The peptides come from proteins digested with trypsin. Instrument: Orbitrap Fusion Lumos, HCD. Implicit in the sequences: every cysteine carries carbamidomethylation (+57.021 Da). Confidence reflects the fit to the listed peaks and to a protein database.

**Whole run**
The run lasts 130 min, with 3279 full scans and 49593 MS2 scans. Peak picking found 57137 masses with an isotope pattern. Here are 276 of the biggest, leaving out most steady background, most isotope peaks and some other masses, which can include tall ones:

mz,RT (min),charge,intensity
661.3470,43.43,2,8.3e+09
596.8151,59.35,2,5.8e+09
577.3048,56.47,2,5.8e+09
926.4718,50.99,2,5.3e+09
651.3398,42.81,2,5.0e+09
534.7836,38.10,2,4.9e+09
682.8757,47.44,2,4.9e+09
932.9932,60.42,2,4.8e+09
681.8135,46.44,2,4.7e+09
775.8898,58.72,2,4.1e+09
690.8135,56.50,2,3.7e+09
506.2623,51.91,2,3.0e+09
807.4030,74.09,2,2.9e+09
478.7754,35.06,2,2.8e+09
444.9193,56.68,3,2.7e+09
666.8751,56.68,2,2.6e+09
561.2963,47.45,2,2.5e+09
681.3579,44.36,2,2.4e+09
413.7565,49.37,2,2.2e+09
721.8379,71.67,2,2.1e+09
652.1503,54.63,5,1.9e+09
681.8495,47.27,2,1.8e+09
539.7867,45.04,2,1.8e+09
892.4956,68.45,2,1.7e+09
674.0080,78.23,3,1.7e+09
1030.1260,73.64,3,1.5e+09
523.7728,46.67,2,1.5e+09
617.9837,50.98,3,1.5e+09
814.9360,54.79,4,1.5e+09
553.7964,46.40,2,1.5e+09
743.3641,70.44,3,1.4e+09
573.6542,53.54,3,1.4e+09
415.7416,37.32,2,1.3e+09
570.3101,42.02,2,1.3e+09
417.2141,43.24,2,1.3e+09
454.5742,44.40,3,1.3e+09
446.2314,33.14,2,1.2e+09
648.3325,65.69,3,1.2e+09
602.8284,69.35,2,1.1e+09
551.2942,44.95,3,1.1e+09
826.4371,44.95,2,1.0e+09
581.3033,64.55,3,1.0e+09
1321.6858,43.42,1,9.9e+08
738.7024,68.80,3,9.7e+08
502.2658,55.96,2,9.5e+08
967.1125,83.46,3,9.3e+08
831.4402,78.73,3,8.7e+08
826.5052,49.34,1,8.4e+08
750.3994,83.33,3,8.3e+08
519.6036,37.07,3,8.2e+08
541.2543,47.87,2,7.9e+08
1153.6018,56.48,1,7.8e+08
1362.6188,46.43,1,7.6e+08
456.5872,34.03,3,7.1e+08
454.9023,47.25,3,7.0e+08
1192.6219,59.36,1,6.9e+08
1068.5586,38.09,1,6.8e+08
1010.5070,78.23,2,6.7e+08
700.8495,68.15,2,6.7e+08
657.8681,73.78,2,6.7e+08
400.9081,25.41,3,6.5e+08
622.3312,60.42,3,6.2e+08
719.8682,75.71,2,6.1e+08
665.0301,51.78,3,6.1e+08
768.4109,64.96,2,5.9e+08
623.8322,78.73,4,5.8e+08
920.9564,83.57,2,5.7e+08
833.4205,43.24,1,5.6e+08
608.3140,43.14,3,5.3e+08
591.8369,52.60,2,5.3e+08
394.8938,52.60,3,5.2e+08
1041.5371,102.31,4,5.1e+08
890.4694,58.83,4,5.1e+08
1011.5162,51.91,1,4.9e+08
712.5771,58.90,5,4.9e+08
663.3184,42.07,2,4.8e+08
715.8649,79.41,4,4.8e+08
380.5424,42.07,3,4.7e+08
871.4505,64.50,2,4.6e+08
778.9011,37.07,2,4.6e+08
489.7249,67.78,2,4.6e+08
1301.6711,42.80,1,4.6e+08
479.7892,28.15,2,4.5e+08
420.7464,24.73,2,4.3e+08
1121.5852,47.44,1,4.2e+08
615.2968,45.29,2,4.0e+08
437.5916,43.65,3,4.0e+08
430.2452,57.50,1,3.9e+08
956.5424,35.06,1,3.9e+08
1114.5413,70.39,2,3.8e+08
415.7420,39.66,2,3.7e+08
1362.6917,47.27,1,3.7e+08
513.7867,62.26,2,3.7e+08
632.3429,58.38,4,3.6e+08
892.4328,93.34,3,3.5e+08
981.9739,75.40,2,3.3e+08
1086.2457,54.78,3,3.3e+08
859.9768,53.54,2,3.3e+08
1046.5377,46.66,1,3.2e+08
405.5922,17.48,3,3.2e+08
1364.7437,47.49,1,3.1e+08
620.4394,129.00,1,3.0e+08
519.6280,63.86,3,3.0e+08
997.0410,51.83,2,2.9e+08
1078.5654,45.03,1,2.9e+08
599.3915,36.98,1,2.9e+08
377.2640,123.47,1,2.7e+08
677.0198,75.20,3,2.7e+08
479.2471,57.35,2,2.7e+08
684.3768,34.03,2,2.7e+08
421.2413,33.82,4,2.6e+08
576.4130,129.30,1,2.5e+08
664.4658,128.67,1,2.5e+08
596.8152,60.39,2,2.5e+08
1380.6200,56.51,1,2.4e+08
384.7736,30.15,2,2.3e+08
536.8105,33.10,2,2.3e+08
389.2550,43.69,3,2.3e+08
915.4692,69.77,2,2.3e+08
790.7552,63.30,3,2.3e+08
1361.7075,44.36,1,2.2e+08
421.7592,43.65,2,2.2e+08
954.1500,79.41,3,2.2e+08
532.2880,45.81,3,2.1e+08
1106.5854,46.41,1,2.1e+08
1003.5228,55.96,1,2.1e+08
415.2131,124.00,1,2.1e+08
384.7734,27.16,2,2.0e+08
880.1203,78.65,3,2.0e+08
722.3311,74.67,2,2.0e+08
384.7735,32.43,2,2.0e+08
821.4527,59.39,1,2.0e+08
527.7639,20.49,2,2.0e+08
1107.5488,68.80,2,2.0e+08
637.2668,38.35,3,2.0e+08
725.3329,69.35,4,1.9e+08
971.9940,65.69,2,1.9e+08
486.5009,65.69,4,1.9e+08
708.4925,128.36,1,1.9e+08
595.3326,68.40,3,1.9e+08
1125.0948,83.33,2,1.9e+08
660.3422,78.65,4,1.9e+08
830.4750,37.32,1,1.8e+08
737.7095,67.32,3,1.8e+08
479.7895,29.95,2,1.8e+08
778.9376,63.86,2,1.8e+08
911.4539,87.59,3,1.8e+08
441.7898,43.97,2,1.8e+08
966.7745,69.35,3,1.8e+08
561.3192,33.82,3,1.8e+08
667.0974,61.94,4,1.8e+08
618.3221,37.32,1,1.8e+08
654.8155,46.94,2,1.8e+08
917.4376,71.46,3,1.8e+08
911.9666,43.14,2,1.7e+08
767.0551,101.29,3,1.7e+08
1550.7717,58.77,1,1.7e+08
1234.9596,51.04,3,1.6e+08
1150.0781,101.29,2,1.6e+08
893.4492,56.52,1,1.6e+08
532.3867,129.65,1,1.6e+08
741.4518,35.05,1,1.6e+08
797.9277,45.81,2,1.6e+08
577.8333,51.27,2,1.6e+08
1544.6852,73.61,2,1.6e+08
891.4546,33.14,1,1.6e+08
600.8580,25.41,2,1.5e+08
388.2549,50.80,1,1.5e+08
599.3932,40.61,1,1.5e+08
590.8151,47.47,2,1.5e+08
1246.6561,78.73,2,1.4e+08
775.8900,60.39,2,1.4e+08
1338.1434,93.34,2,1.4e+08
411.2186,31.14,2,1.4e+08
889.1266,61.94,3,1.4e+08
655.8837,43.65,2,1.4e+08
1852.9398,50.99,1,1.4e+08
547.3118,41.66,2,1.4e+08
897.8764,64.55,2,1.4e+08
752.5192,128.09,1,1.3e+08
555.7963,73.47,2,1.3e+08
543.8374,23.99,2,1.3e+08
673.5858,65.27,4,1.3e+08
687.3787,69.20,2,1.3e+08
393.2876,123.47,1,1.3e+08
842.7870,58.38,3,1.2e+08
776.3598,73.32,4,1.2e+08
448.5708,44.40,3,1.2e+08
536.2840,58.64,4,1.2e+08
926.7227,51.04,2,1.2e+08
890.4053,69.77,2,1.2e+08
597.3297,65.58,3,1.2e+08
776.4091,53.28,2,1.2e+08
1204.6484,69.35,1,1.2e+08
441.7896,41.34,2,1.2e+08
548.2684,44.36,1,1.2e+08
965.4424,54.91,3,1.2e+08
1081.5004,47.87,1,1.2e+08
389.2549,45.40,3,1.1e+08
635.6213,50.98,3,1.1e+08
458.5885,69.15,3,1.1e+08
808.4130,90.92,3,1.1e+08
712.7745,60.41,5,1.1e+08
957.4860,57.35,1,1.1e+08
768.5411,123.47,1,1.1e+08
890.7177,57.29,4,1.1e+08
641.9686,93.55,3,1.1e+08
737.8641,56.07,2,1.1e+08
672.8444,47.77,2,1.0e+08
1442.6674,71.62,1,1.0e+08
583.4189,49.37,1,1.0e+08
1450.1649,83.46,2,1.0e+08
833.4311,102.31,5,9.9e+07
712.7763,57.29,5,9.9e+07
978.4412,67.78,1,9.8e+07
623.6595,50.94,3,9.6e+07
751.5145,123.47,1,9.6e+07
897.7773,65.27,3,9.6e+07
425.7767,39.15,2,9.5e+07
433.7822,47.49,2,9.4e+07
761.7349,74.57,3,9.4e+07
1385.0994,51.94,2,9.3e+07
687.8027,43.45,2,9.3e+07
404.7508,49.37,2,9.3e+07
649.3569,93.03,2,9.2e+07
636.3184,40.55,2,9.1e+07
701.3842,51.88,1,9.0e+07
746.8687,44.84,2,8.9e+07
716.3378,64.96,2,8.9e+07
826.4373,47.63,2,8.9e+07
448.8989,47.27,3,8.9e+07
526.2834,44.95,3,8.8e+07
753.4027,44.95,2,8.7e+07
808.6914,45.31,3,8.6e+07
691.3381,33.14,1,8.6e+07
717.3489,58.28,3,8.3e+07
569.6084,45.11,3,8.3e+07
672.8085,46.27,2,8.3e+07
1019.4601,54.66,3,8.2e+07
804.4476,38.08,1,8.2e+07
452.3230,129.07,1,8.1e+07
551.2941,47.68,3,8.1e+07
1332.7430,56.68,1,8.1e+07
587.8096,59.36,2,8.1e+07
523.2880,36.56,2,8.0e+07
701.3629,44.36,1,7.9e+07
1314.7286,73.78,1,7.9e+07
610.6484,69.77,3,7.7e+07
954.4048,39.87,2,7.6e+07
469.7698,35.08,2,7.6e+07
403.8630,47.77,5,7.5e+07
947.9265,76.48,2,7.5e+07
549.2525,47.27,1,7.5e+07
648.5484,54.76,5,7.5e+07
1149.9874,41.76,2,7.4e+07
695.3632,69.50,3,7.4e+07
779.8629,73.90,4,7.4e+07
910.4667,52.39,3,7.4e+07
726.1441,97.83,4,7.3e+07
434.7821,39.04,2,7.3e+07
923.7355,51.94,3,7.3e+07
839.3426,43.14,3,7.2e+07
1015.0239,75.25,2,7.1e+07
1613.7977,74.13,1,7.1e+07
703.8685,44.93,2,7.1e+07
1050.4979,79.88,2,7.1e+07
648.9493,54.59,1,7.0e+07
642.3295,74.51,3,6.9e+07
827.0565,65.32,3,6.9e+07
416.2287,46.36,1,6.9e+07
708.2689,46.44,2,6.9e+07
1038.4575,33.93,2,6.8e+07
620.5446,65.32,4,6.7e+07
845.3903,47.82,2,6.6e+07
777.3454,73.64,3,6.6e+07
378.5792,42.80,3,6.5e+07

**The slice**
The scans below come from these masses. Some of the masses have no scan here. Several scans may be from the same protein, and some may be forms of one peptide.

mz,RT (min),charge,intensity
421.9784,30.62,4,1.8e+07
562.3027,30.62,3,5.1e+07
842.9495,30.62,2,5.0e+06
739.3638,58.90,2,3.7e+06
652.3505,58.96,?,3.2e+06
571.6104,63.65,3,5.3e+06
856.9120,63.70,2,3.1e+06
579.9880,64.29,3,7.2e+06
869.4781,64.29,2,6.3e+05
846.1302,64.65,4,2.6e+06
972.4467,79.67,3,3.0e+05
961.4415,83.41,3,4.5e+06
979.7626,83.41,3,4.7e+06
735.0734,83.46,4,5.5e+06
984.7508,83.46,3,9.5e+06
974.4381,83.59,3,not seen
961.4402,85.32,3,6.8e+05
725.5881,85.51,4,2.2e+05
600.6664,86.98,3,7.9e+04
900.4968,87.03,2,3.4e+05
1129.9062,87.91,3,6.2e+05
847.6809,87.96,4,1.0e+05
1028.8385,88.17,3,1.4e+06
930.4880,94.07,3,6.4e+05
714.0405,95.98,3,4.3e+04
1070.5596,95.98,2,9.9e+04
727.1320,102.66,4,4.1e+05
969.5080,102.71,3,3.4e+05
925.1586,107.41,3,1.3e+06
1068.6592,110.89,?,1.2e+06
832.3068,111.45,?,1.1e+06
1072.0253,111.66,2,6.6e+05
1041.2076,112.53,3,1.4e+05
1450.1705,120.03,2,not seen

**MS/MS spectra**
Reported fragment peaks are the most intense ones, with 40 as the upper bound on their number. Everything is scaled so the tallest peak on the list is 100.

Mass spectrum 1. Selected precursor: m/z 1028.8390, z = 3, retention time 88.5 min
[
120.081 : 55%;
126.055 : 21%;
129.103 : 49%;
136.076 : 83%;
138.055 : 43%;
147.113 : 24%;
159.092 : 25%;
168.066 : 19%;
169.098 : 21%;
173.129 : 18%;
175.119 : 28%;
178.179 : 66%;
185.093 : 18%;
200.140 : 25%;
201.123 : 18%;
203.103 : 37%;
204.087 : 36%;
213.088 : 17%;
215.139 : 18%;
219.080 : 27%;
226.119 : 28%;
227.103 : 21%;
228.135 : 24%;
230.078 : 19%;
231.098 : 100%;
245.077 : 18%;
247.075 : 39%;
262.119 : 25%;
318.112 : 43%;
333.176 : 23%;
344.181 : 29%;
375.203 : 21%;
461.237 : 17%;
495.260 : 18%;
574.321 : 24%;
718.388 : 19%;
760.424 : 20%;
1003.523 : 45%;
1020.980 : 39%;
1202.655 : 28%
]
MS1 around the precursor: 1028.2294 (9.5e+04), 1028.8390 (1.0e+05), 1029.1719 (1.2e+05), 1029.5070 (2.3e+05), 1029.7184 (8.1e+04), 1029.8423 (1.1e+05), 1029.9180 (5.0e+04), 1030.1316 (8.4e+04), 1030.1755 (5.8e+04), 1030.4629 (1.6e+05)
Possible peptides:
- TEIFNIGLDEYANDATDAKGWSVLQADK - probable, 90%
Annotation:
147.11 y1
333.18 y3
461.24 y4
574.32 y5
760.42 y7
1202.66 y11
231.10 b2
344.18 b3
129.10 y1-H2O
213.09 b2-H2O
203.10 a2
200.14 int. AK
228.14 int. NI
230.08 int. ND
245.08 int. DE
262.12 int. FN
375.20 int. IFN
120.08 imm F
136.08 imm Y
159.09 imm W

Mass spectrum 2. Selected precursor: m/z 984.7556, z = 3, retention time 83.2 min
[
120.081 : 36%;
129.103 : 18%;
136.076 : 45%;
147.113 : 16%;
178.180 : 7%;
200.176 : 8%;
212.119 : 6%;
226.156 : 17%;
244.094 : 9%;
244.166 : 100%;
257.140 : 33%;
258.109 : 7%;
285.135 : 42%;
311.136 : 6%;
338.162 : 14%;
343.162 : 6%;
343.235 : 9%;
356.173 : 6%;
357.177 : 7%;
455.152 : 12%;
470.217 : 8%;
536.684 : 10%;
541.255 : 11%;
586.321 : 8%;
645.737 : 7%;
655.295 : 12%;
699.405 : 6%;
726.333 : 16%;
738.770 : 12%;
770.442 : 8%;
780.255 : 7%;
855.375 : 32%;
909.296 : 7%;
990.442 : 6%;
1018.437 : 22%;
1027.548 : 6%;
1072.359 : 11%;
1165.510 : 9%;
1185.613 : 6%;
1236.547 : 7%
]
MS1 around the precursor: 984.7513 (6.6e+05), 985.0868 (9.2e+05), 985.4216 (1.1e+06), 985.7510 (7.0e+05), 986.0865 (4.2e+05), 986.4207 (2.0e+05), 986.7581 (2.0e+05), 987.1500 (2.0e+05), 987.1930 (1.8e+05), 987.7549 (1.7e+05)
Possible peptides: unidentified

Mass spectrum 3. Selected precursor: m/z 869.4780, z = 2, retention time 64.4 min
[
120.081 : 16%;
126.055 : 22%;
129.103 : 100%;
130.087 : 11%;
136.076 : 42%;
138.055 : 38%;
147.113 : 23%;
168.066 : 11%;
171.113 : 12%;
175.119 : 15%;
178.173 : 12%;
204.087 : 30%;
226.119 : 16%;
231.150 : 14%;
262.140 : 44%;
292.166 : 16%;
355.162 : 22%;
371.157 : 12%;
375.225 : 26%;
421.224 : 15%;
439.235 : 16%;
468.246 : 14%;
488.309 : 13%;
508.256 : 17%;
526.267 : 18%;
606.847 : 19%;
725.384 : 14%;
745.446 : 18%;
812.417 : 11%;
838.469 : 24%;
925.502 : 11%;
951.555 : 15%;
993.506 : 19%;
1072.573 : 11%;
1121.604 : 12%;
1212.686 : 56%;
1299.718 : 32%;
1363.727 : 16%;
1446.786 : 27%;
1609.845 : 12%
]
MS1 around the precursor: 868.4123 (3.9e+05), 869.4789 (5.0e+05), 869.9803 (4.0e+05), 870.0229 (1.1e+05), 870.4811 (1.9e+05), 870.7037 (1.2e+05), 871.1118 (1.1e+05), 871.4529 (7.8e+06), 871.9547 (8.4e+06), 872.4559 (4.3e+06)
Possible peptides:
- KYFSPEQLKEIIDK - confident, 99%
Annotation:
147.11 y1
262.14 y2
375.23 y3
488.31 y4
745.45 y6
1212.69 y10
606.85 y10^2+
1299.72 y11
1446.79 y12
1609.85 y13
292.17 b2
439.24 b3
526.27 b4
993.51 b8
1121.60 b9
1363.73 b11
129.10 y1-H2O
130.09 y1-NH3
421.22 b3-H2O
508.26 b4-H2O
355.16 int. PEQ
468.25 int. PEQL
725.38 int. PEQLKE
120.08 imm F
136.08 imm Y

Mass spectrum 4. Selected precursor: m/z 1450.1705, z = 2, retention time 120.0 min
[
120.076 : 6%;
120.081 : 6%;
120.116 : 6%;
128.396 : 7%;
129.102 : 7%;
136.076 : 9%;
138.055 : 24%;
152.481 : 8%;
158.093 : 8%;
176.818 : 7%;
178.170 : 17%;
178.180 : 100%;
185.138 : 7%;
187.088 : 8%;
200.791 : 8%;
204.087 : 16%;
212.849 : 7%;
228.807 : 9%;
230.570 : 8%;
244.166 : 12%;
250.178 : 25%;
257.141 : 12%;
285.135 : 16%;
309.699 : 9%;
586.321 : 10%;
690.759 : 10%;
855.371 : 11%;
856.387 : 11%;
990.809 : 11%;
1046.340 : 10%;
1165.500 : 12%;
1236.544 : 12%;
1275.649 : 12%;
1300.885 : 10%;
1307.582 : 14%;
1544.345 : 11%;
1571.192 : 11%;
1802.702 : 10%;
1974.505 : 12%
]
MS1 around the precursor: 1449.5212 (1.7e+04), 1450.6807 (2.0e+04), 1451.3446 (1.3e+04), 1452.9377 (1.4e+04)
Possible peptides:
- HFANANAEYFAADYESAEQALNEVPK - probable, 90%
Annotation:
244.17 y2
586.32 y5
285.14 b2
855.37 b8
1165.50 b10
1236.54 b11
1307.58 b12
129.10 y1-H2O
257.14 a2
120.08 imm F
136.08 imm Y

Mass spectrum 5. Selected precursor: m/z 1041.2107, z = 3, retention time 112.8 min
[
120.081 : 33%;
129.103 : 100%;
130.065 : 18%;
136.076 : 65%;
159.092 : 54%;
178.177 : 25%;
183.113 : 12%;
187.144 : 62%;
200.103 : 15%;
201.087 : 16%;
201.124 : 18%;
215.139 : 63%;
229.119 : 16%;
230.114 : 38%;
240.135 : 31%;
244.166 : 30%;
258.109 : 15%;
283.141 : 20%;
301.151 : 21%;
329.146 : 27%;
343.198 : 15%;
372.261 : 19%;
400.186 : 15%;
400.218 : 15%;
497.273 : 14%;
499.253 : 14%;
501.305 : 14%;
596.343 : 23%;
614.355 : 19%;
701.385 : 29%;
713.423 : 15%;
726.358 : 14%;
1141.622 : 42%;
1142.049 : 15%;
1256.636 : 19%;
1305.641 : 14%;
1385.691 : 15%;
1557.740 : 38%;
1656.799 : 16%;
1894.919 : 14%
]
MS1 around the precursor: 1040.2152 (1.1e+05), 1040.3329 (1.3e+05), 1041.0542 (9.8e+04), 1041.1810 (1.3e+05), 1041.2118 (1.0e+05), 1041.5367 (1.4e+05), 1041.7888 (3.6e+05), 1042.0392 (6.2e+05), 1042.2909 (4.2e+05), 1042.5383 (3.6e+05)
Possible peptides:
- AVTQIVEVGTMVTHVGDENGQAAIAEEKPK - possible, 60%
Annotation:
244.17 y2
372.26 y3
501.31 y4
701.39 y6
1141.62 y11
400.22 b4
129.10 y1-H2O

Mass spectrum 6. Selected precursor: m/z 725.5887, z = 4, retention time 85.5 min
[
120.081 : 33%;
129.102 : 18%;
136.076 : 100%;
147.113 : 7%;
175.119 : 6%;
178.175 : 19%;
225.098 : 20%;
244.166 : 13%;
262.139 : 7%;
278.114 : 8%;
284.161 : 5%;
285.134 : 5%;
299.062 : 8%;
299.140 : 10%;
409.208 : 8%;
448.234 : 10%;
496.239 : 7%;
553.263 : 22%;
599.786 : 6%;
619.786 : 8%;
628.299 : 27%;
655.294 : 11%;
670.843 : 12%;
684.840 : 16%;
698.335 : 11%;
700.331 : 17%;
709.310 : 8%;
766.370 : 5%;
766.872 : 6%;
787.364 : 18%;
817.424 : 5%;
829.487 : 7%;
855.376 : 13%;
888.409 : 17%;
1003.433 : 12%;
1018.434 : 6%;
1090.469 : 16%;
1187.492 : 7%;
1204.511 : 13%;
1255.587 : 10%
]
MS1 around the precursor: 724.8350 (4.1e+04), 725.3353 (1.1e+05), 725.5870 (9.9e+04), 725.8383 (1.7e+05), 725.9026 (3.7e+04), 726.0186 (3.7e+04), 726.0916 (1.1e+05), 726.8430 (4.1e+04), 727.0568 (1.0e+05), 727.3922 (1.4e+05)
Possible peptides:
- SHGLKPMAFNDGIYYNSDTSFGSFDK picked at isotope +1 - probable, 90%
Annotation:
147.11 y1
262.14 y2
409.21 y3
496.24 y4
553.26 y5
700.33 y6
787.36 y7
888.41 y8
1003.43 y9
1090.47 y10
1204.51 y11
225.10 b2
599.79 b11^2+
1255.59 b12
628.30 b12^2+
684.84 b13^2+
766.37 b14^2+
129.10 y1-H2O
1187.49 y11-NH3
619.79 b12-NH3^2+
278.11 int. YN
120.08 imm F
136.08 imm Y
766.87 b14^2+ 13C

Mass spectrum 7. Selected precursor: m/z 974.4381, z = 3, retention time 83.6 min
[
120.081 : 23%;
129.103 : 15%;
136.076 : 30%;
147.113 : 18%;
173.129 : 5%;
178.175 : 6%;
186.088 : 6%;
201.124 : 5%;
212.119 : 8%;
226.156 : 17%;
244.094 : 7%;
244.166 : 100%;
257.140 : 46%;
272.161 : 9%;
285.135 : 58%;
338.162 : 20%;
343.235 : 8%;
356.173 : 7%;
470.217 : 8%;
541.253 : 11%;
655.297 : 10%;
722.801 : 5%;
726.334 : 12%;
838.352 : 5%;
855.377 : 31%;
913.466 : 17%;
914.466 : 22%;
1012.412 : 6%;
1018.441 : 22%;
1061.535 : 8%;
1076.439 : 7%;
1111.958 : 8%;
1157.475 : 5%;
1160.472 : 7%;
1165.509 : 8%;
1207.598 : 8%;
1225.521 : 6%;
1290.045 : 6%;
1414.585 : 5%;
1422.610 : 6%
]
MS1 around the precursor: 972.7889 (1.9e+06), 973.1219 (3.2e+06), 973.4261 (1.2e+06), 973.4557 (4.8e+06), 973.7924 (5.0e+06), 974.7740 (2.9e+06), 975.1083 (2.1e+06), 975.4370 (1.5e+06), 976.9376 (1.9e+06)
Against scan 4, the neutral mass is about 21.97 Da heavier. Shared peaks include scan 4's b2, b8, b10 and y2.
Possible peptides:
- HFANANAEYFAADYESAEQALNEVPK, carrying a sodium ion in place of a proton (+21.982 Da) at an undetermined site - probable, 90%
Annotation:
147.11 y1
244.17 y2
343.24 y3
285.14 b2
356.17 b3
470.22 b4
541.25 b5
655.30 b6
726.33 b7
855.38 b8
1018.44 b9
1165.51 b10
1422.61 b13
1012.41 b18^2+
1076.44 b19^2+
1111.96 b20^2+
1225.52 b22^2+
1290.05 b23^2+
129.10 y1-H2O
226.16 y2-H2O
338.16 b3-H2O
838.35 b8-NH3
257.14 a2
186.09 int. AN
244.09 int. NE
120.08 imm F
136.08 imm Y

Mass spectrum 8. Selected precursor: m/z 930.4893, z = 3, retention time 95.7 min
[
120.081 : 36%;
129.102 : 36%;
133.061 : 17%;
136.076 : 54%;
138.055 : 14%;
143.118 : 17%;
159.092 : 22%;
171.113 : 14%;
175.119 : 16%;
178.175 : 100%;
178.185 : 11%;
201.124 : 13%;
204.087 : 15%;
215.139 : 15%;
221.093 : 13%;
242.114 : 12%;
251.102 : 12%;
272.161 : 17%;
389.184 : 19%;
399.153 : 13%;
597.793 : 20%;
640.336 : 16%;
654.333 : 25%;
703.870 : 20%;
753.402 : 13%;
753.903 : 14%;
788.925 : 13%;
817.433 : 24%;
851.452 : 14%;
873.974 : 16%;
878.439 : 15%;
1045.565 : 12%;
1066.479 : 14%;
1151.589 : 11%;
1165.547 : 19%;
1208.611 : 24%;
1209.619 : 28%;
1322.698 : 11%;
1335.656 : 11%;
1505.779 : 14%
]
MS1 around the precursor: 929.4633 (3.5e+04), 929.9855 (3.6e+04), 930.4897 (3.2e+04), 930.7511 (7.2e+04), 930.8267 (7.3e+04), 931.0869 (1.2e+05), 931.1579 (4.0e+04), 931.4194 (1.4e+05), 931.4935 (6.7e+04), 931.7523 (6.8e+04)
Possible peptides:
- KLPETGTHDSAGLVVAGLM(ox)STLAAYGLT - probable, 90%
Annotation:
597.79 b12^2+
654.33 b13^2+
703.87 b14^2+
753.40 b15^2+
788.93 b16^2+
817.43 b17^2+
873.97 b18^2+
215.14 y2-H2O
272.16 y3-H2O
389.18 int. AGLM(ox)
136.08 imm Y
753.90 b15^2+ 13C

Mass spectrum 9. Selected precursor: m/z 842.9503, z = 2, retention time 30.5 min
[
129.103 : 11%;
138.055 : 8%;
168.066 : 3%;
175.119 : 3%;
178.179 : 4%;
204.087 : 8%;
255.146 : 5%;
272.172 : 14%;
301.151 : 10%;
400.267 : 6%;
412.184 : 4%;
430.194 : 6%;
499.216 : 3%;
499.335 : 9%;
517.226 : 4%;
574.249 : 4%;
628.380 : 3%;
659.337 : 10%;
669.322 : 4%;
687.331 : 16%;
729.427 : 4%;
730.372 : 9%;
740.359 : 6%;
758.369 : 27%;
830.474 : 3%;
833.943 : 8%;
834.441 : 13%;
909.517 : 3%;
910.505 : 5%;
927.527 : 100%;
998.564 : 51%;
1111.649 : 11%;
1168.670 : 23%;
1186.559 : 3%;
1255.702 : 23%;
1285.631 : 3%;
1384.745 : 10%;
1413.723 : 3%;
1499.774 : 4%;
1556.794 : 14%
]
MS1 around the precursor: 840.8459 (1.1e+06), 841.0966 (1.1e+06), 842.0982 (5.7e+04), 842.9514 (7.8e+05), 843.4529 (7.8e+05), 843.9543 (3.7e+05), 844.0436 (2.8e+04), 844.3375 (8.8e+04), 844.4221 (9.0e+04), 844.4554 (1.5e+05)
Possible peptides:
- KGDESGLAPTTEVKPR - confident, 99%
Annotation:
175.12 y1
272.17 y2
400.27 y3
499.34 y4
628.38 y5
729.43 y6
830.47 y7
927.53 y8
998.56 y9
1111.65 y10
1168.67 y11
1255.70 y12
1384.75 y13
1499.77 y14
1556.79 y15
301.15 b3
430.19 b4
517.23 b5
574.25 b6
687.33 b7
758.37 b8
1186.56 b12
1285.63 b13
1413.72 b14
255.15 y2-NH3
909.52 y8-H2O
910.51 y8-NH3
412.18 b4-H2O
499.22 b5-H2O
669.32 b7-H2O
740.36 b8-H2O
659.34 a7
730.37 a8
833.94 precursor-H2O^2+
834.44 precursor-NH3^2+

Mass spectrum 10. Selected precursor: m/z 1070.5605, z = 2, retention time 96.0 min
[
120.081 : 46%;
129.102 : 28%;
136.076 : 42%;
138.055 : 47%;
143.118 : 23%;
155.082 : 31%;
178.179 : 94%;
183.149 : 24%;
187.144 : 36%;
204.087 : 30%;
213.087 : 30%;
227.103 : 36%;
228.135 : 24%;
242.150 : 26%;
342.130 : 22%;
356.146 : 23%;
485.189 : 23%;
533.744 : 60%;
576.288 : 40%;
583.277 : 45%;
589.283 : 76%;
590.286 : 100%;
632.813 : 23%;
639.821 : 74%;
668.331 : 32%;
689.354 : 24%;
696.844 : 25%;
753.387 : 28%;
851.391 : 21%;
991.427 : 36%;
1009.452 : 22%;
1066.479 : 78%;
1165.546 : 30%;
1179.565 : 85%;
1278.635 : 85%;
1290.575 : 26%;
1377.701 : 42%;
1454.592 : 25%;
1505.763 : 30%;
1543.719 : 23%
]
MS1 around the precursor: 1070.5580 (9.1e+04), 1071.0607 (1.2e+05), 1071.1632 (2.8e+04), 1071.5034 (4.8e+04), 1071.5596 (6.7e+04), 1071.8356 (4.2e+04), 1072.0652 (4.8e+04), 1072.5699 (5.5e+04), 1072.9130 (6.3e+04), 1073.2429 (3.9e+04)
Possible peptides:
- LPETGTHDSAGLVVAGLMSTLA - probable, 85%
Annotation:
851.39 b8
1009.45 b10
1066.48 b11
533.74 b11^2+
1179.57 b12
590.29 b12^2+
1278.64 b13
639.82 b13^2+
1377.70 b14
689.35 b14^2+
1505.76 b16
753.39 b16^2+
183.15 a2
227.10 int. PE
228.14 int. VAG
242.15 int. AGL

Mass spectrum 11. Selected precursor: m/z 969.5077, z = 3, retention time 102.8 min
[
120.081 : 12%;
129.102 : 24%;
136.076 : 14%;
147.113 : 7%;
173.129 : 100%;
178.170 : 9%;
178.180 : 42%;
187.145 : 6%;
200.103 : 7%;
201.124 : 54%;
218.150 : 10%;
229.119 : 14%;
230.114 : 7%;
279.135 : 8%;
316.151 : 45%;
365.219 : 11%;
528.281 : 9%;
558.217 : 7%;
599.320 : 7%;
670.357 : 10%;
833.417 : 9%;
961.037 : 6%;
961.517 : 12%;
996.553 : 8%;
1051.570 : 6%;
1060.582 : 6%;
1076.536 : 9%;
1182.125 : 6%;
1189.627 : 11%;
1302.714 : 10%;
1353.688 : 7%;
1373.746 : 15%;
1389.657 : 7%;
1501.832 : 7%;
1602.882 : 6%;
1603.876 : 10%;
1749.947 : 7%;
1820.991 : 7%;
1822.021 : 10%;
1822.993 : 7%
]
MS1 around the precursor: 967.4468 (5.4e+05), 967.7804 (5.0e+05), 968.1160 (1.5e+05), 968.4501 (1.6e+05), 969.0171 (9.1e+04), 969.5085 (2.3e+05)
Possible peptides:
- TVDLDNEQ(deam)AVAFTKALIDKYAAYFAK - possible, 50%
- TVDLDN(deam)EQAVAFTKALIDKYAAYFAK - unlikely, 25%
- TVDLDNEQAVAFTKALIDKYAAYFAK picked at isotope +1 - unlikely, 10%
Annotation (top candidate):
147.11 y1
218.15 y2
365.22 y3
528.28 y4
599.32 y5
670.36 y6
833.42 y7
961.52 y8
1076.54 y9
1189.63 y10
1302.71 y11
1373.75 y12
1501.83 y13
1602.88 y14
1749.95 y15
1820.99 y16
1060.58 y19^2+
1182.13 y21^2+
1353.69 y24^2+
201.12 b2
316.15 b3
129.10 y1-H2O
1051.57 y19-H2O^2+
173.13 a2
229.12 int. DL
120.08 imm F
136.08 imm Y
1603.88 y14 13C

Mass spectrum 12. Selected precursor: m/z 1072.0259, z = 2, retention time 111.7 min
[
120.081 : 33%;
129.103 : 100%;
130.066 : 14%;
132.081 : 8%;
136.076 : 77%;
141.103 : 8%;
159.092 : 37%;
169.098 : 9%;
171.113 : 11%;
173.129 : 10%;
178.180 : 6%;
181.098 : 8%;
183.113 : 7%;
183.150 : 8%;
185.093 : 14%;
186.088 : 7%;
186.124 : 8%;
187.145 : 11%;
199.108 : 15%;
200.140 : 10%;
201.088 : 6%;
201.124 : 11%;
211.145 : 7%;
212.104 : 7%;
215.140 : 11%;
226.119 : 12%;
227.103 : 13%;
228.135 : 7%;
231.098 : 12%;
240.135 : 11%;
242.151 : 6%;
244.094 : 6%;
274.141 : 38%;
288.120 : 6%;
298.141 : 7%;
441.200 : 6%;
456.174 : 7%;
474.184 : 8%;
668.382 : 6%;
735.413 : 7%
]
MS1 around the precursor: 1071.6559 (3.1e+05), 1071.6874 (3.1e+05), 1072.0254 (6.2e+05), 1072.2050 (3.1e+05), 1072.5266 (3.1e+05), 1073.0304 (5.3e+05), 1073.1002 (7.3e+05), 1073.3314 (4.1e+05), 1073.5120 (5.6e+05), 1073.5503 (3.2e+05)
Possible peptides:
- TEGADIPIIGGMVAAWADTPSA - possible, 45%
Annotation:
274.14 y3
231.10 b2
288.12 b3
474.18 b5
456.17 b5-H2O
159.09 imm W

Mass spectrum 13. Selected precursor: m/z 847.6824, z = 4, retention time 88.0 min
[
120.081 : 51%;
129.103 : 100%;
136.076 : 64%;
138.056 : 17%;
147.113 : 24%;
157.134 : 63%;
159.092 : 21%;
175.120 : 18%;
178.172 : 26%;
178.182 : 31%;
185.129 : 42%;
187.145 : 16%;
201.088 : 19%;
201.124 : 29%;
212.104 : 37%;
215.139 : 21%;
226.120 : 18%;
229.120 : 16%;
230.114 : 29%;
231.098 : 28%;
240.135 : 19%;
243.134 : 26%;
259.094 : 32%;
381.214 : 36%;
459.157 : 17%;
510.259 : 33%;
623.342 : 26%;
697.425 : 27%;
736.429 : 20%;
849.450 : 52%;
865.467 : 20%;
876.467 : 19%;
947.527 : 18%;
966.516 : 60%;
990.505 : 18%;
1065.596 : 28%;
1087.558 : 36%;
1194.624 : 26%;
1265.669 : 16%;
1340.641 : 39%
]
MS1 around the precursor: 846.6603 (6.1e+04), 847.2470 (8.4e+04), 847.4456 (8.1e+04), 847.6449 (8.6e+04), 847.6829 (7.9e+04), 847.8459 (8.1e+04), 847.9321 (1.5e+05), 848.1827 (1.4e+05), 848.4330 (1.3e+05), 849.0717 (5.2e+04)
Possible peptides:
- AIIEGTKAYYDDPNGTALTQAEVTELIEYAK - probable, 90%
Annotation:
147.11 y1
381.21 y3
510.26 y4
623.34 y5
736.43 y6
865.47 y7
966.52 y8
1065.60 y9
1194.62 y10
1265.67 y11
185.13 b2
947.53 b9
1340.64 b12
129.10 y1-H2O
201.12 y2-NH3
157.13 a2
187.15 int. LT-CO
201.09 int. AE
212.10 int. PN
215.14 int. LT
229.12 int. EV
230.11 int. TQ
231.10 int. TE
243.13 int. IE
136.08 imm Y

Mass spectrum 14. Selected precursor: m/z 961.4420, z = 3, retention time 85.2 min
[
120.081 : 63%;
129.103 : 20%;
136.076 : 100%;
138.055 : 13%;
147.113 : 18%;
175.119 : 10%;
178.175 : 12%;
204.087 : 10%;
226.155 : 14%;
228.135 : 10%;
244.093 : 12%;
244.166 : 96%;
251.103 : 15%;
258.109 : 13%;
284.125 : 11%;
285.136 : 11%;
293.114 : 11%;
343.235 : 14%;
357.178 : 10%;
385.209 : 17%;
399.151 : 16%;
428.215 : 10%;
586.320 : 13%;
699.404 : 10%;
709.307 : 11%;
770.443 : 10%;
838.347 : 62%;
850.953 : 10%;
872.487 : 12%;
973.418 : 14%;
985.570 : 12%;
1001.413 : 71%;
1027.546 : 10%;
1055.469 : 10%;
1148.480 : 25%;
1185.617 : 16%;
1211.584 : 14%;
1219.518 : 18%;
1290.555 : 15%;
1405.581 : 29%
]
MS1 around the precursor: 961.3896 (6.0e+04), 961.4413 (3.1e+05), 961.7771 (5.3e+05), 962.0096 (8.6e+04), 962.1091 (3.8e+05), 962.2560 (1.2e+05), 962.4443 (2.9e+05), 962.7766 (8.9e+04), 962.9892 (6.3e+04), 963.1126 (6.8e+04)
Possible peptides:
- HFANAN(-nh3)AEYFAADYESAEQALNEVPK - unlikely, 35%
- HFAN(-nh3)ANAEYFAADYESAEQALNEVPK - unlikely, 35%
These differ only in where the modification sits.
Annotation (top candidate):
147.11 y1
244.17 y2
343.24 y3
586.32 y5
699.40 y6
770.44 y7
1027.55 y9
1185.62 y11
285.14 b2
709.31 b7
838.35 b8
1001.41 b9
1148.48 b10
1219.52 b11
1290.56 b12
1405.58 b13
129.10 y1-H2O
226.16 y2-H2O
973.42 a9
228.14 int. LN
244.09 int. NE
258.11 int. EQ
293.11 int. EY
357.18 int. LNE
428.22 int. ALNE
120.08 imm F
136.08 imm Y

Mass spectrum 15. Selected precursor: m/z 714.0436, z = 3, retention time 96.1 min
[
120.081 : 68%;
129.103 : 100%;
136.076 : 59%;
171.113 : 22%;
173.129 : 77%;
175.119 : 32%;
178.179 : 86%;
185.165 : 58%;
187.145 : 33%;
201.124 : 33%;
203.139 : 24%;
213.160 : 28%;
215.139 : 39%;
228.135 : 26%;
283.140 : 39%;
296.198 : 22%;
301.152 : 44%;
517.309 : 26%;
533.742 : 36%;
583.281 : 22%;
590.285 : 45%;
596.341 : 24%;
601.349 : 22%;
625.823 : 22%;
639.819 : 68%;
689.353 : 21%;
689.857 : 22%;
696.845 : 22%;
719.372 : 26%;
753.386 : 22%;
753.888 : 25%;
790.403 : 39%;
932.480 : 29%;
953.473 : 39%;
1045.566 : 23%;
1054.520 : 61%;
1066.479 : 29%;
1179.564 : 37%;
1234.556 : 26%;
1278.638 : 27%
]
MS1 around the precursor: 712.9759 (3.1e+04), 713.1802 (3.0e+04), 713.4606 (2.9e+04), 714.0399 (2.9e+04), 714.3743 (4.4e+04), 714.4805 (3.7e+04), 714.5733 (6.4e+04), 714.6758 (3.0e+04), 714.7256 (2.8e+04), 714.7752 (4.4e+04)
Same neutral mass as scan 10, in a different charge state and at about the same time. Recurring here: scan 10's b11, b11^2+, b12, b12^2+, b13, b13^2+, b14^2+ and b16^2+.
Possible peptides:
- LPETGTHDSAGLVVAGLMSTLA - probable, 90%
Annotation:
203.14 y2
1066.48 b11
533.74 b11^2+
1179.56 b12
590.29 b12^2+
1278.64 b13
639.82 b13^2+
689.35 b14^2+
753.39 b16^2+
228.14 int. VAG
689.86 b14^2+ 13C
753.89 b16^2+ 13C

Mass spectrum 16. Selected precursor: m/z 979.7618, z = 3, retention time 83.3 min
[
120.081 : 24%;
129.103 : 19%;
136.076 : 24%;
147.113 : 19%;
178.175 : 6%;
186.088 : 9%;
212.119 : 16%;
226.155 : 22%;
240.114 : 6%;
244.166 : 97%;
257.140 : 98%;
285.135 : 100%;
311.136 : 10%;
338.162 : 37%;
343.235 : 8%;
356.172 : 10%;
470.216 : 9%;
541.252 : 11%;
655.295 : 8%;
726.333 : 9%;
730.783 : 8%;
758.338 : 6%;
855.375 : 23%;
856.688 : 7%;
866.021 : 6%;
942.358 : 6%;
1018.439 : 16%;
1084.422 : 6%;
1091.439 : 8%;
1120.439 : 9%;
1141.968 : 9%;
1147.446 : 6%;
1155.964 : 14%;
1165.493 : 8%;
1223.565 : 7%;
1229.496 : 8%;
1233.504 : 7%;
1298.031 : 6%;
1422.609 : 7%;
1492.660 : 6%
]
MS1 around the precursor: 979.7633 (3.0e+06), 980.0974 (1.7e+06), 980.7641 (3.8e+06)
Compared with scan 4, the neutral mass is about 37.94 Da heavier. Shared peaks include scan 4's b2, b8 and y2.
Possible peptides:
- HFANANAEYFAADYESAEQALNEVPK plus a calcium ion in place of two protons (+37.947 Da), site not determined - probable, 90%
Annotation:
147.11 y1
244.17 y2
343.24 y3
758.34 y13^2+
285.14 b2
356.17 b3
470.22 b4
541.25 b5
655.30 b6
726.33 b7
855.38 b8
1018.44 b9
1422.61 b13
1084.42 b19^2+
1233.50 b22^2+
1298.03 b23^2+
129.10 y1-H2O
226.16 y2-H2O
338.16 b3-H2O
257.14 a2
186.09 int. AN
120.08 imm F
136.08 imm Y

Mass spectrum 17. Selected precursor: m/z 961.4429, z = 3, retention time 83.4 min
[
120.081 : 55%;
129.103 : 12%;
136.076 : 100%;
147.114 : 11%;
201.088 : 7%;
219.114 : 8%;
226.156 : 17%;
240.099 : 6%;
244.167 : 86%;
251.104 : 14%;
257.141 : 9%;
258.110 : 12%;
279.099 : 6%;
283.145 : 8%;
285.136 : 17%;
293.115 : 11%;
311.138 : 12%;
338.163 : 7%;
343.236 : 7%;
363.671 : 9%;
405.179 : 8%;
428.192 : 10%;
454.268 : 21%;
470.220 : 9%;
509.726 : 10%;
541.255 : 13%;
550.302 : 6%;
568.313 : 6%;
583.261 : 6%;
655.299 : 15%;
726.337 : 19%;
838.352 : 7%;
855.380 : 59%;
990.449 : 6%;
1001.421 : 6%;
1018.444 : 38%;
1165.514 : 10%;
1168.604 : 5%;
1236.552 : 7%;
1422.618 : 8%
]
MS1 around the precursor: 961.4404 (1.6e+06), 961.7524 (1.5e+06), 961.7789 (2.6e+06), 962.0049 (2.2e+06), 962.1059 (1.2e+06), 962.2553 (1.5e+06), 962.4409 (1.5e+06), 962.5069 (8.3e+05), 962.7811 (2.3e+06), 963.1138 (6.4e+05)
Possible peptides:
- HFANANAEYFAADYESAEQ(-nh3)ALNEVPK - possible, 45%
- HFANANAEYFAADYESAEQALN(-nh3)EVPK - unlikely, 25%
These differ only in where the modification sits.
Annotation (top candidate):
147.11 y1
244.17 y2
343.24 y3
285.14 b2
470.22 b4
541.26 b5
655.30 b6
726.34 b7
363.67 b7^2+
855.38 b8
428.19 b8^2+
1018.44 b9
509.73 b9^2+
1165.51 b10
583.26 b10^2+
1236.55 b11
1422.62 b13
1001.42 b18^2+
129.10 y1-H2O
226.16 y2-H2O
454.27 y4-H2O
568.31 y5-H2O
338.16 b3-H2O
838.35 b8-NH3
257.14 a2
990.45 a9
201.09 int. AE
219.11 int. FA
251.10 int. DY-CO
258.11 int. AAD
279.10 int. DY
283.15 int. YF-CO
293.12 int. EY
311.14 int. YF
405.18 int. FAAD
120.08 imm F
136.08 imm Y

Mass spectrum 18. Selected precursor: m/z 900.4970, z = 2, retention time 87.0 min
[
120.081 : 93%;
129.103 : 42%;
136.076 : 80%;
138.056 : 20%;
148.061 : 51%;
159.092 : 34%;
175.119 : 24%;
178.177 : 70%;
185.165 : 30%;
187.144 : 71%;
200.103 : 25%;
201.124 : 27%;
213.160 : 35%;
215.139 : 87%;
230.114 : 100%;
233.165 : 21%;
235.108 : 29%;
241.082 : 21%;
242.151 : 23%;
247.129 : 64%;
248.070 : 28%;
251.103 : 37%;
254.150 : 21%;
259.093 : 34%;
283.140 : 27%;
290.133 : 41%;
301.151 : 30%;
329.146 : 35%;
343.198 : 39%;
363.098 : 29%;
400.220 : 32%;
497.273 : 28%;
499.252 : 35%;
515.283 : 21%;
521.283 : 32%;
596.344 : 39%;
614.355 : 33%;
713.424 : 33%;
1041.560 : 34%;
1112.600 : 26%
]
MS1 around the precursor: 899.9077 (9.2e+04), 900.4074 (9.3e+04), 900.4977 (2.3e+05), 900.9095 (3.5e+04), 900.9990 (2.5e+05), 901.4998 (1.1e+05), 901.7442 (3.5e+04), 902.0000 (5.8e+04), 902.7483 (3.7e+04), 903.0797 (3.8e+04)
Possible peptides:
- TLVNSVVAQEAVTQIVE - confident, 99%
Annotation:
148.06 y1
247.13 y2
215.14 b2
515.28 b5
614.36 b6
713.42 b7
1041.56 b10
1112.60 b11
497.27 b5-H2O
596.34 b6-H2O
187.14 a2
283.14 int. VNS-H2O
301.15 int. VNS
329.15 int. AQE
343.20 int. TQI
400.22 int. VNSV

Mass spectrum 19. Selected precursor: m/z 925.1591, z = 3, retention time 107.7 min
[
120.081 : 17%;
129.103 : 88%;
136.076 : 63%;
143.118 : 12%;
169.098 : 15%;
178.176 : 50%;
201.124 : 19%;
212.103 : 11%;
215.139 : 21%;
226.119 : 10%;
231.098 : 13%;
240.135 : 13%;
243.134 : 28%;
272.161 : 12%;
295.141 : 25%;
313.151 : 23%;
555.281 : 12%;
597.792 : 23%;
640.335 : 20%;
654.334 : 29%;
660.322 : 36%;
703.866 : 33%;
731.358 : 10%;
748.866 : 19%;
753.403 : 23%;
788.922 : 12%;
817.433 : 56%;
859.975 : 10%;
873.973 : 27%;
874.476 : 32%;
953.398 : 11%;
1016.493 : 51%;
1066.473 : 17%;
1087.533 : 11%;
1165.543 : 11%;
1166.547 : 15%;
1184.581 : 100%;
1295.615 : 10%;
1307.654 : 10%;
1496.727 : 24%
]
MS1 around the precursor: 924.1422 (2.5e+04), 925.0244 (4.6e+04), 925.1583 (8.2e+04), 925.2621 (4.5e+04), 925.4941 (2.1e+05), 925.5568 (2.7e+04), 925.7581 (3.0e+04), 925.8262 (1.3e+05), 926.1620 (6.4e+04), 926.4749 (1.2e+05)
Relative to scan 8, the neutral mass is about 15.99 Da lighter. Shared peaks include that scan's b12^2+, b13^2+, b14^2+, b15^2+, b16^2+, b17^2+ and b18^2+.
Possible peptides:
- KLPETGTHDSAGLVVAGLMSTLAAYGLT - probable, 90%
Annotation:
597.79 b12^2+
1307.65 b13
654.33 b13^2+
703.87 b14^2+
753.40 b15^2+
788.92 b16^2+
817.43 b17^2+
873.97 b18^2+
215.14 y2-H2O
272.16 y3-H2O
136.08 imm Y
874.48 b18^2+ 13C

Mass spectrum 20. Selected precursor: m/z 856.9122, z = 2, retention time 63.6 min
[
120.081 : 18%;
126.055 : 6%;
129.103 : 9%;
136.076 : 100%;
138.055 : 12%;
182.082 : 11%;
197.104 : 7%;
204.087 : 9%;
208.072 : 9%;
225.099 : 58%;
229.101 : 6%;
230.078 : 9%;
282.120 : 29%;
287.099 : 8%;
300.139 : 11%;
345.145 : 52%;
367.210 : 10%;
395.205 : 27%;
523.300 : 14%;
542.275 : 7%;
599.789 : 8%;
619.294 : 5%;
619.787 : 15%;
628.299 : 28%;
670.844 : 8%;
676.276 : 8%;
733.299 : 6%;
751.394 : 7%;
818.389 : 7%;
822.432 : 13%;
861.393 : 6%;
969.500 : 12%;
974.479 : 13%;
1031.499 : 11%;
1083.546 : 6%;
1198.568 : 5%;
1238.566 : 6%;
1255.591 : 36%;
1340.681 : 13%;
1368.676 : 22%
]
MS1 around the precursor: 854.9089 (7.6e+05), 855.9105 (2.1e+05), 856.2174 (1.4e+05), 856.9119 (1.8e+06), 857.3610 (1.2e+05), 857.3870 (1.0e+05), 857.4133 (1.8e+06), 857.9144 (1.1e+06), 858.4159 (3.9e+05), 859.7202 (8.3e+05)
Possible peptides:
- SHGLKPMAFNDGIYY - confident, 99%
Annotation:
182.08 y1
345.15 y2
225.10 b2
282.12 b3
395.21 b4
523.30 b5
751.39 b7
822.43 b8
969.50 b9
1083.55 b10
542.28 b10^2+
1198.57 b11
599.79 b11^2+
1255.59 b12
628.30 b12^2+
1368.68 b13
1238.57 b12-NH3
619.29 b12-H2O^2+
619.79 b12-NH3^2+
197.10 a2
367.21 a4
1340.68 a13
229.10 int. PM
230.08 int. ND
287.10 int. NDG
300.14 int. PMA
676.28 int. PMAFND
120.08 imm F
136.08 imm Y

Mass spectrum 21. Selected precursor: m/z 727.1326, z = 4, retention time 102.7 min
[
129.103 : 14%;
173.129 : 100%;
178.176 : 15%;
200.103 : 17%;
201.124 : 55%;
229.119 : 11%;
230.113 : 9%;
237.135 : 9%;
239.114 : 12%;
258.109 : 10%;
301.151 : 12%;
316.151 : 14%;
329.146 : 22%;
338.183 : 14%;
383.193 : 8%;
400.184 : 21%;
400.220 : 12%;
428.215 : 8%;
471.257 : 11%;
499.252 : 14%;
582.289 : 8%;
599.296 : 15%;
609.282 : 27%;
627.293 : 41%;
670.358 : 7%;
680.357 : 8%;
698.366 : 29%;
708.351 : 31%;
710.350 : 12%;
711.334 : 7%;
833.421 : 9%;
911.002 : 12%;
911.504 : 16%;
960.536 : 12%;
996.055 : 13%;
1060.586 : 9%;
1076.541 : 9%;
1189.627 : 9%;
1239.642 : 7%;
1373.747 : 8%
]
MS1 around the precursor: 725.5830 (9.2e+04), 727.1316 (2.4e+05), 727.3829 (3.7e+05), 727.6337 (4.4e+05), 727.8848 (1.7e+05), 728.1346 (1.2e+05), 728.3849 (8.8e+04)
Possible peptides:
- TVDLDNEQAVAFTKALIDKYAAYFAK - probable, 90%
Annotation:
670.36 y6
833.42 y7
1076.54 y9
1189.63 y10
1373.75 y12
911.00 y16^2+
960.54 y17^2+
996.06 y18^2+
201.12 b2
316.15 b3
129.10 y1-H2O
582.29 y5-NH3
173.13 a2
329.15 int. EQA
428.22 int. EQAV
911.50 y16^2+ 13C

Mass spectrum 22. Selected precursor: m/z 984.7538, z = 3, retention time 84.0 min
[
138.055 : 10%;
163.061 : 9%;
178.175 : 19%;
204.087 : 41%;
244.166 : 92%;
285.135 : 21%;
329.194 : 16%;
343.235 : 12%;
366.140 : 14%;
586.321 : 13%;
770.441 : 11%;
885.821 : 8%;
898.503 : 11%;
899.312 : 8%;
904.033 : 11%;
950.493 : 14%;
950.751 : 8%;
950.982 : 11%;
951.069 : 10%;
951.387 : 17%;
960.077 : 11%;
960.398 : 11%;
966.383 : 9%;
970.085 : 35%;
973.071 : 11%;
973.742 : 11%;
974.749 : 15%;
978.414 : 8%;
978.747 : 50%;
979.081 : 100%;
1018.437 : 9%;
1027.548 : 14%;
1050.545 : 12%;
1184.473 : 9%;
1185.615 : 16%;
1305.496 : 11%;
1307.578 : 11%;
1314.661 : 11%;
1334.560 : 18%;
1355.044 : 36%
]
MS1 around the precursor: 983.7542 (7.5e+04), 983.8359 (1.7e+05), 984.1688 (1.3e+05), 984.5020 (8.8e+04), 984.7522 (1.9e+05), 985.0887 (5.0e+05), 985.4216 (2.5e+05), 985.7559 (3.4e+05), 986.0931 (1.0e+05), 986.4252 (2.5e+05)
Possible peptides:
- HFANANAEYFAADYESAEQALNEVPK with an iron(III) ion in place of three protons (+52.911 Da) (unlocalised) - possible, 40%
Annotation:
244.17 y2
343.24 y3
586.32 y5
770.44 y7
898.50 y8
1027.55 y9
1185.62 y11
1314.66 y12
1334.56 y24^2+
285.14 b2
1018.44 b9
1307.58 b12
1305.50 b23^2+
1355.04 b24^2+
978.75 precursor-H2O^3+
979.08 precursor-NH3^3+

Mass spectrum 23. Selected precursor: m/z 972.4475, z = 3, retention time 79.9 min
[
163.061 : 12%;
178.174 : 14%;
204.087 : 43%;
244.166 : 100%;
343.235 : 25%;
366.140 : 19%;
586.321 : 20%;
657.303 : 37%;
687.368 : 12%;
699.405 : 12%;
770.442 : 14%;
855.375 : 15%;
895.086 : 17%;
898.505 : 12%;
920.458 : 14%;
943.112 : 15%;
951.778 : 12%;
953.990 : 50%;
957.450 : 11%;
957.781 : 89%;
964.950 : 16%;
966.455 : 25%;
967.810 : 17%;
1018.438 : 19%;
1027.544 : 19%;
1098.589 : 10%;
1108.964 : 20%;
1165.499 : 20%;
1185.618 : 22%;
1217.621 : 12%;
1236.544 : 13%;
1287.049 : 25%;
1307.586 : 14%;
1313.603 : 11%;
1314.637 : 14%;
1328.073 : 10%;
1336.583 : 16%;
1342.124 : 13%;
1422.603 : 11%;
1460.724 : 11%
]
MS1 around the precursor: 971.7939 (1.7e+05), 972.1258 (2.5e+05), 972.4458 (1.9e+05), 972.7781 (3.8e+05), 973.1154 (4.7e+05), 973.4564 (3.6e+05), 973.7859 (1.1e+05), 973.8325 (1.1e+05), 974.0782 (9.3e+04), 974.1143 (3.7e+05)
Possible peptides: no confident match

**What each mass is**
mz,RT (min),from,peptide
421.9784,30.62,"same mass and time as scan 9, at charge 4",KGDESGLAPTTEVKPR
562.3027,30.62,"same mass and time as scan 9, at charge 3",KGDESGLAPTTEVKPR
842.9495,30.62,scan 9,KGDESGLAPTTEVKPR
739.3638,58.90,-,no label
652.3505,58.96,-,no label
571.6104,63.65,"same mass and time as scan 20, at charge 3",SHGLKPMAFNDGIYY
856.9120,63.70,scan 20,SHGLKPMAFNDGIYY
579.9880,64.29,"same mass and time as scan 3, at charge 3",KYFSPEQLKEIIDK
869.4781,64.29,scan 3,KYFSPEQLKEIIDK
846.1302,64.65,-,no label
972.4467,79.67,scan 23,no label
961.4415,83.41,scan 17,HFANANAEYFAADYESAEQ(-nh3)ALNEVPK (only a guess)
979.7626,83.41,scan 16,"HFANANAEYFAADYESAEQALNEVPK, carrying a calcium ion in place of two protons (+37.947 Da) at an undetermined site"
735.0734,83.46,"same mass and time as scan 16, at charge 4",HFANANAEYFAADYESAEQALNEVPK with a calcium ion in place of two protons (+37.947 Da); the site is not settled
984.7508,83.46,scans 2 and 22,HFANANAEYFAADYESAEQALNEVPK with an iron(III) ion in place of three protons (+52.911 Da) (unlocalised) (only a guess)
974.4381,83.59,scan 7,"HFANANAEYFAADYESAEQALNEVPK, carrying a sodium ion in place of a proton (+21.982 Da) at an undetermined site"
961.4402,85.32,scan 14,HFANAN(-nh3)AEYFAADYESAEQALNEVPK (only a guess)
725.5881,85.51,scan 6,SHGLKPMAFNDGIYYNSDTSFGSFDK picked at isotope +1
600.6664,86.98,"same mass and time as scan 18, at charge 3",TLVNSVVAQEAVTQIVE
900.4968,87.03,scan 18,TLVNSVVAQEAVTQIVE
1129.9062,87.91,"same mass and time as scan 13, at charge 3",AIIEGTKAYYDDPNGTALTQAEVTELIEYAK
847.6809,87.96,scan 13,AIIEGTKAYYDDPNGTALTQAEVTELIEYAK
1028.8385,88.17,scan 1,TEIFNIGLDEYANDATDAKGWSVLQADK
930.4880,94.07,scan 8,KLPETGTHDSAGLVVAGLM(ox)STLAAYGLT
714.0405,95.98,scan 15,LPETGTHDSAGLVVAGLMSTLA
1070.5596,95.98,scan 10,LPETGTHDSAGLVVAGLMSTLA
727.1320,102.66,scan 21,TVDLDNEQAVAFTKALIDKYAAYFAK
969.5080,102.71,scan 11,TVDLDNEQ(deam)AVAFTKALIDKYAAYFAK (modification uncertain)
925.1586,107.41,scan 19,KLPETGTHDSAGLVVAGLMSTLAAYGLT
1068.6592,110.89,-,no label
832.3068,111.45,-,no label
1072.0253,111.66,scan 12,TEGADIPIIGGMVAAWADTPSA (only a guess)
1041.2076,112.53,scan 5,AVTQIVEVGTMVTHVGDENGQAAIAEEKPK (uncertain)
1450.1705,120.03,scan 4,HFANANAEYFAADYESAEQALNEVPK